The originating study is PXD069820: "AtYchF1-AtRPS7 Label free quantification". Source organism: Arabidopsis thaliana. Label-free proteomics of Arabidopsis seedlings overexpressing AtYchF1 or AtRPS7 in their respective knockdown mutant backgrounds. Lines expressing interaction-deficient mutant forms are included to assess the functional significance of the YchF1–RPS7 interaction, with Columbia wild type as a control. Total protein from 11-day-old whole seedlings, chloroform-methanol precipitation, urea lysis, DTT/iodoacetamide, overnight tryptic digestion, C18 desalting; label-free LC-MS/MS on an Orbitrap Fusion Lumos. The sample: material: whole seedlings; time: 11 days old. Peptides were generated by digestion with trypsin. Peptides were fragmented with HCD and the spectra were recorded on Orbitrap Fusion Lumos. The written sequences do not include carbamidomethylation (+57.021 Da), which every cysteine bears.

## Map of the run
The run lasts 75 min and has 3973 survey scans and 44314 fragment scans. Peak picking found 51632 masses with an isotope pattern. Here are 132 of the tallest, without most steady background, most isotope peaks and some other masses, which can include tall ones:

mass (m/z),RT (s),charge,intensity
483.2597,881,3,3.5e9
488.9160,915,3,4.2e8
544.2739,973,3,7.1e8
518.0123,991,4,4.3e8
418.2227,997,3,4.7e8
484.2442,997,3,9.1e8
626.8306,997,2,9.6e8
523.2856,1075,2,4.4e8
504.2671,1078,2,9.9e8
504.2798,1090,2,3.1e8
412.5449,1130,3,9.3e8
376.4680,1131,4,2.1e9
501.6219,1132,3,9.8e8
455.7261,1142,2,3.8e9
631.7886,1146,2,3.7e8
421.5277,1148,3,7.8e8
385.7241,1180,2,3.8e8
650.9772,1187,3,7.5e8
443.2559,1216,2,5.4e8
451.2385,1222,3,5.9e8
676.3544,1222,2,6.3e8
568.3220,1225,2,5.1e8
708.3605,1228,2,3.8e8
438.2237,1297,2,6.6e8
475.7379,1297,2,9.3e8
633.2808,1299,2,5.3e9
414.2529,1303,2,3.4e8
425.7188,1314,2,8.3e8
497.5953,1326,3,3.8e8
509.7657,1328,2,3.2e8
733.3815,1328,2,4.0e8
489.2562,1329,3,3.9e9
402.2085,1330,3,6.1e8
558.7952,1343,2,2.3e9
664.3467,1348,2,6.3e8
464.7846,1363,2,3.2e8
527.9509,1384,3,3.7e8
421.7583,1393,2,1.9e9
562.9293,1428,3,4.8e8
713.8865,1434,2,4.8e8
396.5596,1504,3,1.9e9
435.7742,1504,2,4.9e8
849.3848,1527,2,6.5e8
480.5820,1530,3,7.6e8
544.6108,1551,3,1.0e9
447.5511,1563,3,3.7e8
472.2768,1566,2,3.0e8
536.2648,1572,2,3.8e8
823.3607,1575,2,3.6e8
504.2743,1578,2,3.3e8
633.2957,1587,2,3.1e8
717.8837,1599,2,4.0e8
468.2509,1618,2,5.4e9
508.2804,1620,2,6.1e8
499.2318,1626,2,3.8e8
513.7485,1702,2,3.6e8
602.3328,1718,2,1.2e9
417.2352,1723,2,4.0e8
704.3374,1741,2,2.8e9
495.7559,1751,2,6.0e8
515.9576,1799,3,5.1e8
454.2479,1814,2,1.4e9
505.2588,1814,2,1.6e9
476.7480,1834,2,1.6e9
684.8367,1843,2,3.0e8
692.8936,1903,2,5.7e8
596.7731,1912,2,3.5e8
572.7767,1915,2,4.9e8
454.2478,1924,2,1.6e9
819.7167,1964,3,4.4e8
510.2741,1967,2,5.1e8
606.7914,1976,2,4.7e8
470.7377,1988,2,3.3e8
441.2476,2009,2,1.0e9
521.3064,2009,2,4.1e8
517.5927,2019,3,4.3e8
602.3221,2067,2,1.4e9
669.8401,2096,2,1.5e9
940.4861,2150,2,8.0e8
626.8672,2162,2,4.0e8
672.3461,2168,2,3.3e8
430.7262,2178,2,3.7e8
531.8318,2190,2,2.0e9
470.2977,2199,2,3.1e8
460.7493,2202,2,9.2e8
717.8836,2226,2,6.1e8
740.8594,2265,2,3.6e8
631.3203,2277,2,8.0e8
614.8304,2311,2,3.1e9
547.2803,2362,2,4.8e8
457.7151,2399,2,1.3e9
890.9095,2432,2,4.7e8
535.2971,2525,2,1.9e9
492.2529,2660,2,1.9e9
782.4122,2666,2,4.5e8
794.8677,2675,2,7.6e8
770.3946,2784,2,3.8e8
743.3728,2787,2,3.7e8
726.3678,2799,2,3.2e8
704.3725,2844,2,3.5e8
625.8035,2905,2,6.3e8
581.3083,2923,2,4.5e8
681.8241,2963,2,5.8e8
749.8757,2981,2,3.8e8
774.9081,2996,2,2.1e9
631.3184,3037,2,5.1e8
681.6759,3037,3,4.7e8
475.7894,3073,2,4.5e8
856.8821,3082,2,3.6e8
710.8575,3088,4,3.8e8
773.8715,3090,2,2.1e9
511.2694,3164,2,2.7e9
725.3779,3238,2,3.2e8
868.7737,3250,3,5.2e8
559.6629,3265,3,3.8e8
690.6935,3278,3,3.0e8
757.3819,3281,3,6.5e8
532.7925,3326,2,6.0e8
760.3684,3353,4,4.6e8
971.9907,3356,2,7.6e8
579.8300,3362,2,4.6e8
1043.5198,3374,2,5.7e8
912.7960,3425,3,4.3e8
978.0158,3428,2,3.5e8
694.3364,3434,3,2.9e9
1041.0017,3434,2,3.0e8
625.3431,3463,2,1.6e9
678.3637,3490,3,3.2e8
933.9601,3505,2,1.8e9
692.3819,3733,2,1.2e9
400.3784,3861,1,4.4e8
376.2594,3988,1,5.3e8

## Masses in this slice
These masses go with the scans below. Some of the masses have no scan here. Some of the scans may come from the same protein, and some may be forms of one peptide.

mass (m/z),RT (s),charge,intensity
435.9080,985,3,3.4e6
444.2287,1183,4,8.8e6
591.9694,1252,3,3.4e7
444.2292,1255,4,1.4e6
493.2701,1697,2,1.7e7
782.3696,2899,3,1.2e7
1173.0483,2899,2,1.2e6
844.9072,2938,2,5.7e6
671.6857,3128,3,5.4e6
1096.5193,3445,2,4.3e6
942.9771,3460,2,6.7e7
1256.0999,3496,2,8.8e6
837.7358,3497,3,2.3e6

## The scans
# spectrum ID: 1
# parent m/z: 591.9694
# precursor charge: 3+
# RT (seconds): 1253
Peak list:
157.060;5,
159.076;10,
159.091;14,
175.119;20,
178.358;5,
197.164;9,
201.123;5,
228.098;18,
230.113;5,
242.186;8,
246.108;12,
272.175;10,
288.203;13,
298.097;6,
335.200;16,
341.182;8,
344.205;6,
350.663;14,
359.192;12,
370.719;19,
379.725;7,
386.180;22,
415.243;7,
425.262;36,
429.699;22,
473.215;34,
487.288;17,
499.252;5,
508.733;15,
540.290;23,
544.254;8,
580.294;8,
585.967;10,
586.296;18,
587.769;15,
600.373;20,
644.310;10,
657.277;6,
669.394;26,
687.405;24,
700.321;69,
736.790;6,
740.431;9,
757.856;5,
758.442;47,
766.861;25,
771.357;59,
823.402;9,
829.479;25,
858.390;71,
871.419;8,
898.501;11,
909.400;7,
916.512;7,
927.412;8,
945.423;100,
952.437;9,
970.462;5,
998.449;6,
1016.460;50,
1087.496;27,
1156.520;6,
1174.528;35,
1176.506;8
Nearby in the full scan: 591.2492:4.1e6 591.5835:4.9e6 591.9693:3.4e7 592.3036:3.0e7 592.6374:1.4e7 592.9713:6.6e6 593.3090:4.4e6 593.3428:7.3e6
Shortlist:
  KLSSALSAASSACDHIR (secure, 99%)
Source protein: Malate dehydrogenase 1, cytoplasmic (MDH1, P93819) (or a close relative)
Fragment ions: 159.076: SA internal, 175.119: y1, 201.123: LS internal, 228.098: SSA-H2O internal, 230.113: SAA internal, 242.186: b2, 246.108: SSA internal, 288.203: y2, 335.200: b7-H2O(2+), 344.205: b7(2+), 350.663: y5(2+), 359.192: LSSA internal, 370.719: b8-H2O(2+), 379.725: b8(2+), 386.180: y6(2+), 415.243: b9(2+), 425.262: y3, 429.699: y7(2+), 473.215: y8(2+), 487.288: b5, 508.733: y9(2+), 540.290: y4, 544.254: y10(2+), 585.967: precursor-H2O(3+), 586.296: precursor-NH3(3+), 587.769: y11(2+), 600.373: b6, 644.310: y12(2+), 669.394: b7-H2O, 687.405: b7, 700.321: y5, 740.431: b8-H2O, 757.856: y15-H2O(2+), 758.442: b8, 766.861: y15(2+), 771.357: y6, 823.402: y16(2+), 829.479: b9, 858.390: y7, 898.501: b10-H2O, 916.512: b10, 927.412: y8-H2O, 945.423: y8, 998.449: y9-H2O, 1016.460: y9, 1087.496: y10, 1156.520: y11-H2O, 1174.528: y11

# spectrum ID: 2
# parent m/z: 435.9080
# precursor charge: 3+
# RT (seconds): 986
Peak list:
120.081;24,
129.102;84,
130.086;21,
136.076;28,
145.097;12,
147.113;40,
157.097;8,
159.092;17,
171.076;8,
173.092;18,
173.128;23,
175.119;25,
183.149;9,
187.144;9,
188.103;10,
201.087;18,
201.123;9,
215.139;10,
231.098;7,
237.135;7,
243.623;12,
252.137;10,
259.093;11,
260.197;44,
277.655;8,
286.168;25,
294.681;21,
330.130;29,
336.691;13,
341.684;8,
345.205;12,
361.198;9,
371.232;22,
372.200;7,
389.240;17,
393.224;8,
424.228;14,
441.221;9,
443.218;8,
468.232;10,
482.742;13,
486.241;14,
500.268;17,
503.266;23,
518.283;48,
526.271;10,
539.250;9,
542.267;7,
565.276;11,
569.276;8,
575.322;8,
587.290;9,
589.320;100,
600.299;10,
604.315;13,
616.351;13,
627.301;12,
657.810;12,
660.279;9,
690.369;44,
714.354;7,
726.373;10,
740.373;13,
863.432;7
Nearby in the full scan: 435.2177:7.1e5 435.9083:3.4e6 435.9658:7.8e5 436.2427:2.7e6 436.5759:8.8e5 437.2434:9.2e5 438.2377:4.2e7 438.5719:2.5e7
Shortlist:
  KKMDLTAEELK (secure, 99%)
Source protein: Malate dehydrogenase 1, cytoplasmic (MDH1, P93819) (or a close relative)
Fragment ions: 129.102: b2(2+), 130.086: y1-NH3, 145.097: TA-CO internal, 147.113: y1, 173.092: TA internal, 187.144: LT-CO internal, 201.087: AE internal, 215.139: LT internal, 231.098: EE-CO internal, 243.623: b4-NH3(2+), 252.137: b4(2+), 259.093: EE internal, 260.197: y2, 330.130: AEE internal, 371.232: y3-H2O, 389.240: y3, 393.224: y7-H2O(2+), 486.241: b4-NH3, 500.268: y4-H2O, 503.266: b4, 518.283: y4, 589.320: y5, 616.351: b5, 690.369: y6

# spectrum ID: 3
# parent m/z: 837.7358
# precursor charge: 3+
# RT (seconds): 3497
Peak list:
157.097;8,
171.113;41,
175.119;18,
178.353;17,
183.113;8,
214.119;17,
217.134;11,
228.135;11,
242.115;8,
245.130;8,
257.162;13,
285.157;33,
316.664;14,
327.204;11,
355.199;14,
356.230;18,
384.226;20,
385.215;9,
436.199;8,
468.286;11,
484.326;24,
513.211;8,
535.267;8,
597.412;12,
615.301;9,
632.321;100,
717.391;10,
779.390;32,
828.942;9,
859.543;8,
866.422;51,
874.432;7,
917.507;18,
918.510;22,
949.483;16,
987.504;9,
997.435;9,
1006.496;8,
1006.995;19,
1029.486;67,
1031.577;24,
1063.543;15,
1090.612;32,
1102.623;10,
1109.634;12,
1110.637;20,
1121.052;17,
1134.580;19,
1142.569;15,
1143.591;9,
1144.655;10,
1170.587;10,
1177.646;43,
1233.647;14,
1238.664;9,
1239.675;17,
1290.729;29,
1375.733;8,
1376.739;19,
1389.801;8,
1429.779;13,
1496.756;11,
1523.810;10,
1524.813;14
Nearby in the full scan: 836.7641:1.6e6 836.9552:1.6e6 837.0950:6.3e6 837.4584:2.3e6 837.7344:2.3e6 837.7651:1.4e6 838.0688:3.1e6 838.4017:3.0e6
Shortlist:
  GVYSDGSYSVPSGLIYSFPVTCR (probable, 90%)
Source protein: Malate dehydrogenase 1, cytoplasmic (MDH1, P93819)
Fragment ions: 157.097: b2, 175.119: y1, 242.115: PSG internal, 316.664: y5(2+), 355.199: PSGL internal, 436.199: y3, 468.286: PSGLI internal, 535.267: y4, 632.321: y5, 779.390: y6, 866.422: y7, 997.435: b10-H2O, 1029.486: y8, 1142.569: y9, 1496.756: y13

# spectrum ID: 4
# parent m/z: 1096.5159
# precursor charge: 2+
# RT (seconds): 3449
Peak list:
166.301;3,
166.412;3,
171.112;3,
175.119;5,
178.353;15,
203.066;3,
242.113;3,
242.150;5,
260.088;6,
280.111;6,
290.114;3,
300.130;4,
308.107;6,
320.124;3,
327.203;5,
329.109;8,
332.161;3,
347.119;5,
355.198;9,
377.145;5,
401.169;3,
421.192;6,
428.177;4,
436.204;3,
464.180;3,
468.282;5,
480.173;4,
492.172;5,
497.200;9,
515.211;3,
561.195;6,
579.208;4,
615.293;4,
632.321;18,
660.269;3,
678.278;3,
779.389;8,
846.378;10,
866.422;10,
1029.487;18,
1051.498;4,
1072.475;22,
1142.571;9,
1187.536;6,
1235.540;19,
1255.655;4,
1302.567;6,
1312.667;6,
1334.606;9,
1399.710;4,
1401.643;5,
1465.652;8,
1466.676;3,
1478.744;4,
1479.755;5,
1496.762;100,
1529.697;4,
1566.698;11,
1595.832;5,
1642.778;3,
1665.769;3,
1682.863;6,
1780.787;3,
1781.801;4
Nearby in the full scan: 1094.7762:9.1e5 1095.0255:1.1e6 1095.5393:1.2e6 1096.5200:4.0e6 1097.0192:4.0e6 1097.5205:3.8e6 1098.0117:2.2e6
Relative to scan 3, this peptide measures about 319.17 Da lighter. Shared peaks include scan 3's y1, y3, y5, y6, y7, y8, y9 and y13.
Shortlist:
  SDGSYSVPSGLIYSFPVTCR (probable, 90%)
Source protein: Malate dehydrogenase 1, cytoplasmic (MDH1, P93819)
Fragment ions: 171.112: GL internal, 175.119: y1, 203.066: b2, 242.113: PSG internal, 260.088: b3, 329.109: b4-H2O, 332.161: SFP internal, 347.119: b4, 355.198: PSGL internal, 436.204: y3, 468.282: PSGLI internal, 492.172: b5-H2O, 579.208: b6-H2O, 615.293: y5-NH3, 632.321: y5, 678.278: b7-H2O, 779.389: y6, 866.422: y7, 1029.487: y8, 1142.571: y9, 1255.655: y10, 1312.667: y11, 1399.710: y12, 1478.744: y13-H2O, 1479.755: y13-H2O 13C, 1496.762: y13, 1595.832: y14, 1682.863: y15

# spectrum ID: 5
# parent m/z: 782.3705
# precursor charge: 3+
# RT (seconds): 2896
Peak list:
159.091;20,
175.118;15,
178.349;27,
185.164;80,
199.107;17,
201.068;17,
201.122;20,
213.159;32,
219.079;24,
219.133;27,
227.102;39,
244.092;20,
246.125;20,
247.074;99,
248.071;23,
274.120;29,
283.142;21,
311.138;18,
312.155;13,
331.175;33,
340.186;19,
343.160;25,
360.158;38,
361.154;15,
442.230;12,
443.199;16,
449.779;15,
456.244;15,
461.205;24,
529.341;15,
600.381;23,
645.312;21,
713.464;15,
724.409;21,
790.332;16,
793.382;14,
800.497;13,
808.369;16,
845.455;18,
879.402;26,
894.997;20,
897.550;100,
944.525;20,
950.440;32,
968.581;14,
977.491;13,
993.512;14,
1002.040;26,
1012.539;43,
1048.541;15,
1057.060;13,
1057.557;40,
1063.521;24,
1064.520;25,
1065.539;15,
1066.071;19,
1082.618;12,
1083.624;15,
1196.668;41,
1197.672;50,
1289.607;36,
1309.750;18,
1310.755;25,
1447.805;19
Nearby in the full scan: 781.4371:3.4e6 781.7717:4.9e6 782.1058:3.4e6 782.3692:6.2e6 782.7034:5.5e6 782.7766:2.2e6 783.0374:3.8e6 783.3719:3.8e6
Shortlist:
  MDLTAEELKEEKDLAYSCLS (probable, 90%)
Source protein: Malate dehydrogenase 1, cytoplasmic (MDH1, P93819) (or a close relative)
Fragment ions: 201.122: y2-H2O, 219.079: a2, 219.133: y2, 247.074: b2, 360.158: b3, 361.154: y3-H2O, 443.199: b4-H2O, 461.205: b4, 790.332: b7
Probable second peptide in the scan: IVQDVVNQHINNAPSLAAGLIR (3+), giving 175.118: y1, 213.159: b2, 456.244: b4, 529.341: y5, 600.381: y6, 713.464: y7, 800.497: y8, 897.550: y9, 968.581: y10, 1196.668: y12, 1309.750: y13

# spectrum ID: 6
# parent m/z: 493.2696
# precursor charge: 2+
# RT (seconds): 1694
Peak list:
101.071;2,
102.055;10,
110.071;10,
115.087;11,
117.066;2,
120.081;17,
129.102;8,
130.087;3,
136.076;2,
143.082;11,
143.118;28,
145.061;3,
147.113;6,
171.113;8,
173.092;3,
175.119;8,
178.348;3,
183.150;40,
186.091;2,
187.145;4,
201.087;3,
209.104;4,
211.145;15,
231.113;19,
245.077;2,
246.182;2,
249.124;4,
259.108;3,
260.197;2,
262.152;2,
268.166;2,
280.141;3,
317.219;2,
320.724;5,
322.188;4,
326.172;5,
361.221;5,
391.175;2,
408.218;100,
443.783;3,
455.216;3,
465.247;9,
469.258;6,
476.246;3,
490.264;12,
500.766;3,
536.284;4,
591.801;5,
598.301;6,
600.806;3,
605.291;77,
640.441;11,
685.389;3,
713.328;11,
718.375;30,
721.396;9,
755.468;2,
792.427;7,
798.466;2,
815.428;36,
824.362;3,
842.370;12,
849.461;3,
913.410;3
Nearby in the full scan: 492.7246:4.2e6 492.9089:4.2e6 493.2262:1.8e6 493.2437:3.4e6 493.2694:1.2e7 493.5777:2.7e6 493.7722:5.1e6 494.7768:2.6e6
Shortlist:
  GLPIDEVSR (secure, 99%)
Source protein: Malate dehydrogenase 1, cytoplasmic (MDH1, P93819)
Fragment ions: 102.055: imm(E), 143.118: a2, 171.113: b2, 175.119: y1, 183.150: LP-CO internal, 211.145: LP internal, 245.077: DE internal, 262.152: y2, 268.166: b3, 326.172: PID internal, 361.221: y3, 408.218: y7(2+), 455.216: PIDE internal, 490.264: y4, 605.291: y5, 718.375: y6, 815.428: y7

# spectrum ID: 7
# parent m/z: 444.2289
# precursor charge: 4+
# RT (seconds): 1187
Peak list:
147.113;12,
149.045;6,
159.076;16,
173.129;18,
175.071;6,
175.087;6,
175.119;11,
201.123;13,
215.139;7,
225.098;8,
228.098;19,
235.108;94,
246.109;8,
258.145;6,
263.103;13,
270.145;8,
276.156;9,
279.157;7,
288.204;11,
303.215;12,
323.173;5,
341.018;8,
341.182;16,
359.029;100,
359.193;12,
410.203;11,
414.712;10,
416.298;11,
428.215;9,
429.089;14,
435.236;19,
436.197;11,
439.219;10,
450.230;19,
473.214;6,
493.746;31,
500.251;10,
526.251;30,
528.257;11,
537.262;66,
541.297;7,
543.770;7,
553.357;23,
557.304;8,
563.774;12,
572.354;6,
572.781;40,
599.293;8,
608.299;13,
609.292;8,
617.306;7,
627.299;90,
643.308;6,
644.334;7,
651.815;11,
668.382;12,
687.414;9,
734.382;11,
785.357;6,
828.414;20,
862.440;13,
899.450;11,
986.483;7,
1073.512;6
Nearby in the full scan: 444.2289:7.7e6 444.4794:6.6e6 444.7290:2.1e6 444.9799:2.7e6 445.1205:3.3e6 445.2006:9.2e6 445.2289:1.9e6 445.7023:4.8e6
Shortlist: unassigned
Seems to contain ions of: VFSHQGEIPYR (3+), giving 175.119: y1, 435.236: y3, 599.293: b5, 734.382: y6, 785.357: b7, 862.440: y7

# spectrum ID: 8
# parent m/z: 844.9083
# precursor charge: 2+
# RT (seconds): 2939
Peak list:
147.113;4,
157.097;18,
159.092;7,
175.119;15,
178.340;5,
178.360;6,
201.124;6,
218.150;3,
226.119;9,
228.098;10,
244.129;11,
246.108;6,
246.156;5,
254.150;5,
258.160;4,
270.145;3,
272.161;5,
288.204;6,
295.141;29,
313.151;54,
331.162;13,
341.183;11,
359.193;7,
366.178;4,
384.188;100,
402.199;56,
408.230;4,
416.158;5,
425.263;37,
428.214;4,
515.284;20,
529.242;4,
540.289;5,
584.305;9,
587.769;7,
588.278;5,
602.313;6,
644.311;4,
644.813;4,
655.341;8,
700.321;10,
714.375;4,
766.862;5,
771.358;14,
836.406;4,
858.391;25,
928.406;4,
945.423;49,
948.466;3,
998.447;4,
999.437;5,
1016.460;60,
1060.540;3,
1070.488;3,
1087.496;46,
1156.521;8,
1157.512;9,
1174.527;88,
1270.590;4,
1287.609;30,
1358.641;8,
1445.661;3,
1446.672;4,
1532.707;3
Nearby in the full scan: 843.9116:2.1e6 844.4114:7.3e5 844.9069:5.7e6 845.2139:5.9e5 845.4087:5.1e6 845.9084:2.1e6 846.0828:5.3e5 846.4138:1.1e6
Compared with scan 1, this peptide measures about 85.08 Da lighter. Recurring here: scan 1's y7, y8, y9, y10, y11, y11(2+), y12(2+) and y15(2+). Moved by the same mass: that scan's b2 to 157.097 (b1 here), b5 to 402.199 (b4 here), b6 to 515.284 (b5 here), b7 to 602.313 (b6 here).
Shortlist:
  (+43.01)-LSSALSAASSACDHIR (probable, 90%)
Source protein: Malate dehydrogenase 1, cytoplasmic (MDH1, P93819) (or a close relative)
Fragment ions: 157.097: b1, 175.119: y1, 201.124: LS internal, 226.119: b2-H2O, 228.098: SSA-H2O internal, 244.129: b2, 246.108: SSA internal, 254.150: SAL-H2O internal, 272.161: SAL internal, 288.204: y2, 313.151: b3-H2O, 331.162: b3, 359.193: SSAL internal, 366.178: DHI internal, 384.188: b4-H2O, 402.199: b4, 425.263: y3, 515.284: b5, 540.289: y4, 584.305: b6-H2O, 587.769: y11(2+), 602.313: b6, 644.311: y12(2+), 644.813: y12(2+) 13C, 655.341: b7-H2O, 700.321: y5, 766.862: y15(2+), 771.358: y6, 858.391: y7, 945.423: y8, 998.447: y9-H2O, 999.437: y9-NH3, 1016.460: y9, 1087.496: y10, 1156.521: y11-H2O, 1157.512: y11-NH3, 1174.527: y11, 1270.590: y12-NH3, 1287.609: y12, 1358.641: y13, 1532.707: y15

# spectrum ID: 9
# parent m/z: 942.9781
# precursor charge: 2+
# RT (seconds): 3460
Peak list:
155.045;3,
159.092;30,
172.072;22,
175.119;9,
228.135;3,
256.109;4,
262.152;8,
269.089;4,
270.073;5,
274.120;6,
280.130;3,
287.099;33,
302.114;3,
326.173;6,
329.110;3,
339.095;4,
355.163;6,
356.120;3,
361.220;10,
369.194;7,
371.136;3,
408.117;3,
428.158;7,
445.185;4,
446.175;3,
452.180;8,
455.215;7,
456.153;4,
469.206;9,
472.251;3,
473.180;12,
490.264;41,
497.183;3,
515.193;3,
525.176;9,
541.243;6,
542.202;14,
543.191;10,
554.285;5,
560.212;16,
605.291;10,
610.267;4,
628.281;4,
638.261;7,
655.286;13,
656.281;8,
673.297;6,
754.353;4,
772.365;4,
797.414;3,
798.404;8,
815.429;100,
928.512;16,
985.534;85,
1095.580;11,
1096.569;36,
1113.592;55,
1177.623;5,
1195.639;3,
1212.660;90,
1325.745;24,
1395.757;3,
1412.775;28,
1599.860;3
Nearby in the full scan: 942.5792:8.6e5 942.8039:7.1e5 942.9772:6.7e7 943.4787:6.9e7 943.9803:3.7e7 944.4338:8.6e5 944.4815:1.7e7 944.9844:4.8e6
Relative to scan 6, this peptide measures about 899.42 Da heavier. The peaks in common include scan 6's y1, y2, y3, y4, y5 and y7.
Shortlist:
  NGDWSIVQGLPIDEVSR (secure, 99%)
Source protein: Malate dehydrogenase 1, cytoplasmic (MDH1, P93819)
Fragment ions: 155.045: b2-NH3, 159.092: imm(W), 172.072: b2, 175.119: y1, 228.135: VQ internal, 256.109: WS-H2O internal, 262.152: y2, 269.089: b3-H2O, 270.073: b3-NH3, 274.120: WS internal, 287.099: b3, 302.114: DW internal, 326.173: PID internal, 361.220: y3, 445.185: a4, 455.215: PIDE internal, 456.153: b4-NH3, 472.251: y4-H2O, 473.180: b4, 490.264: y4, 542.202: b5-H2O, 554.285: PIDEV internal, 560.212: b5, 605.291: y5, 655.286: b6-H2O, 673.297: b6, 754.353: b7-H2O, 772.365: b7, 797.414: y7-H2O, 798.404: y7-NH3, 815.429: y7, 928.512: y8, 985.534: y9, 1095.580: y10-H2O, 1096.569: y10-NH3, 1113.592: y10, 1195.639: y11-NH3, 1212.660: y11, 1325.745: y12, 1395.757: y13-NH3, 1412.775: y13

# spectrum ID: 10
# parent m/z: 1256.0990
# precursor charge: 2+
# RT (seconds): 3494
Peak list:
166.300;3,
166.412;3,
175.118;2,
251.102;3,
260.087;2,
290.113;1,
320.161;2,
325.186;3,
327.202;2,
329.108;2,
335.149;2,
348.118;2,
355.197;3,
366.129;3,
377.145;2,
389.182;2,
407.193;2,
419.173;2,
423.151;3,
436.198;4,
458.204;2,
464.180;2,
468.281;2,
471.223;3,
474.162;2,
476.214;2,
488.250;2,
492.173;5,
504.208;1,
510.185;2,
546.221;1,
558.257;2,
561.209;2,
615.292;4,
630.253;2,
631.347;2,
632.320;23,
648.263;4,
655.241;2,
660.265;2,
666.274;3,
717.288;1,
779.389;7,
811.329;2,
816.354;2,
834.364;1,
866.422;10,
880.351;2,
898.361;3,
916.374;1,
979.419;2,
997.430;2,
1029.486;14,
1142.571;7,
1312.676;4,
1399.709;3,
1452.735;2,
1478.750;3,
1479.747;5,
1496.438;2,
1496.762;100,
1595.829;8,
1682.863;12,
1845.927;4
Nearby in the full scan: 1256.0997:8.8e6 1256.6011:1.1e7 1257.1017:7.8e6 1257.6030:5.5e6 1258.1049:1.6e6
Same neutral mass as scan 3, at another charge and at about the same time. Shared peaks include scan 3's y1, y3, y5, y6, y7, y8, y9 and y13.
Shortlist:
  GVYSDGSYSVPSGLIYSFPVTCR (secure, 99%)
Source protein: Malate dehydrogenase 1, cytoplasmic (MDH1, P93819)
Fragment ions: 175.118: y1, 251.102: YS internal, 260.087: SDG internal, 320.161: b3, 335.149: y2, 348.118: YSD-H2O internal, 355.197: PSGL internal, 366.129: YSD internal, 389.182: b4-H2O, 407.193: b4, 419.173: y3-NH3, 423.151: YSDG internal, 436.198: y3, 468.281: PSGLI internal, 504.208: b5-H2O, 615.292: y5-NH3, 631.347: PSGLIY internal, 632.320: y5, 648.263: b7-H2O, 666.274: b7, 779.389: y6, 811.329: b8-H2O, 866.422: y7, 898.361: b9-H2O, 916.374: b9, 997.430: b10-H2O, 1029.486: y8, 1142.571: y9, 1312.676: y11, 1399.709: y12, 1478.750: y13-H2O, 1479.747: y13-NH3, 1496.762: y13, 1595.829: y14, 1682.863: y15, 1845.927: y16

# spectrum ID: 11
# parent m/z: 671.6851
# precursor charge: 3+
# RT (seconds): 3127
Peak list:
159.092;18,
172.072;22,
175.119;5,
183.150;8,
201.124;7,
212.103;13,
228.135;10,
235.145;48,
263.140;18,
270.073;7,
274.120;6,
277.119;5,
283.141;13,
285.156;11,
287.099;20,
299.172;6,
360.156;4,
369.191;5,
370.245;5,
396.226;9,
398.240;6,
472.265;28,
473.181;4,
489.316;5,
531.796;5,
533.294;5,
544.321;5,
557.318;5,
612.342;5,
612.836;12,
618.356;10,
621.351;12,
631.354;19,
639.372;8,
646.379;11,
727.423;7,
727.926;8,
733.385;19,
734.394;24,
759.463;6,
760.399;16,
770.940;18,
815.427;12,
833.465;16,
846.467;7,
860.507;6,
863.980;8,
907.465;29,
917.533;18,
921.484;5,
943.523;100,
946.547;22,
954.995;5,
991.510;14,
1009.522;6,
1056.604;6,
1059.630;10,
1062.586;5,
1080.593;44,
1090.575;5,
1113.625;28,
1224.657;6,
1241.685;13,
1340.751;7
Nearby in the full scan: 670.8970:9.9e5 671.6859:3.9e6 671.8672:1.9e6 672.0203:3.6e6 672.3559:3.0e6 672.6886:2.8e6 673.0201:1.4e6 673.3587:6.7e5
Against scan 9, this peptide measures about 128.09 Da heavier. The peaks in common include that scan's b2, b3 and b4. Moved by the same mass: that scan's y3 to 489.316 (y4 here), y4 to 618.356 (y5 here), y5 to 733.385 (y6 here), y7 to 943.523 (y8 here), y8 to 1056.604 (y9 here).
Shortlist:
  NGDWSIVQGLPIDEVSRK (secure, 99%)
Source protein: Malate dehydrogenase 1, cytoplasmic (MDH1, P93819)
Fragment ions: 159.092: imm(W), 172.072: b2, 201.124: SI internal, 228.135: VQ internal, 270.073: b3-NH3, 274.120: WS internal, 285.156: VQG internal, 287.099: b3, 299.172: QGL internal, 398.240: IVQG internal, 472.265: y8(2+), 473.181: b4, 489.316: y4, 557.318: y10(2+), 612.342: y11-H2O(2+), 612.836: y11-NH3(2+), 618.356: y5, 621.351: y11(2+), 727.423: y13(2+), 727.926: y13(2+) 13C, 733.385: y6, 770.940: y14(2+), 846.467: y7, 863.980: y15(2+), 921.484: y16(2+), 943.523: y8, 1056.604: y9, 1113.625: y10, 1224.657: y11-NH3, 1241.685: y11, 1340.751: y12
Probable second peptide in the scan: NPAIIVGAGLFNR (2+), giving 175.119: y1, 212.103: b2, 283.141: b3, 396.226: b4, 734.394: y7, 833.465: y8, 946.547: y9, 1059.630: y10

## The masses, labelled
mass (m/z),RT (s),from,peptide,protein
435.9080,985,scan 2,KKMDLTAEELK,MDH1 (or a close relative)
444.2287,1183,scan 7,unknown,-
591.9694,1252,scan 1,KLSSALSAASSACDHIR,MDH1 (or a close relative)
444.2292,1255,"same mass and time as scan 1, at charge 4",KLSSALSAASSACDHIR,MDH1 (or a close relative)
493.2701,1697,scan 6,GLPIDEVSR,MDH1
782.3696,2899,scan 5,MDLTAEELKEEKDLAYSCLS,MDH1 (or a close relative)
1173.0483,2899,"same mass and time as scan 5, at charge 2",MDLTAEELKEEKDLAYSCLS,MDH1 (or a close relative)
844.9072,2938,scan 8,(+43.01)-LSSALSAASSACDHIR,MDH1 (or a close relative)
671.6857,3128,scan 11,NGDWSIVQGLPIDEVSRK,MDH1
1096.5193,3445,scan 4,SDGSYSVPSGLIYSFPVTCR,MDH1
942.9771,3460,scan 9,NGDWSIVQGLPIDEVSR,MDH1
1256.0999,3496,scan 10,GVYSDGSYSVPSGLIYSFPVTCR,MDH1
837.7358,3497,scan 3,GVYSDGSYSVPSGLIYSFPVTCR,MDH1

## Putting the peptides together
- Scans 1, 2, 3, 4, 5, 6, 8, 9, 10 and 11: 9 peptides of Malate dehydrogenase 1, cytoplasmic (MDH1, P93819). These scans cover residues 240-256 and 271-332 of its 332 residues. 4 of the peptides could also come from a close relative.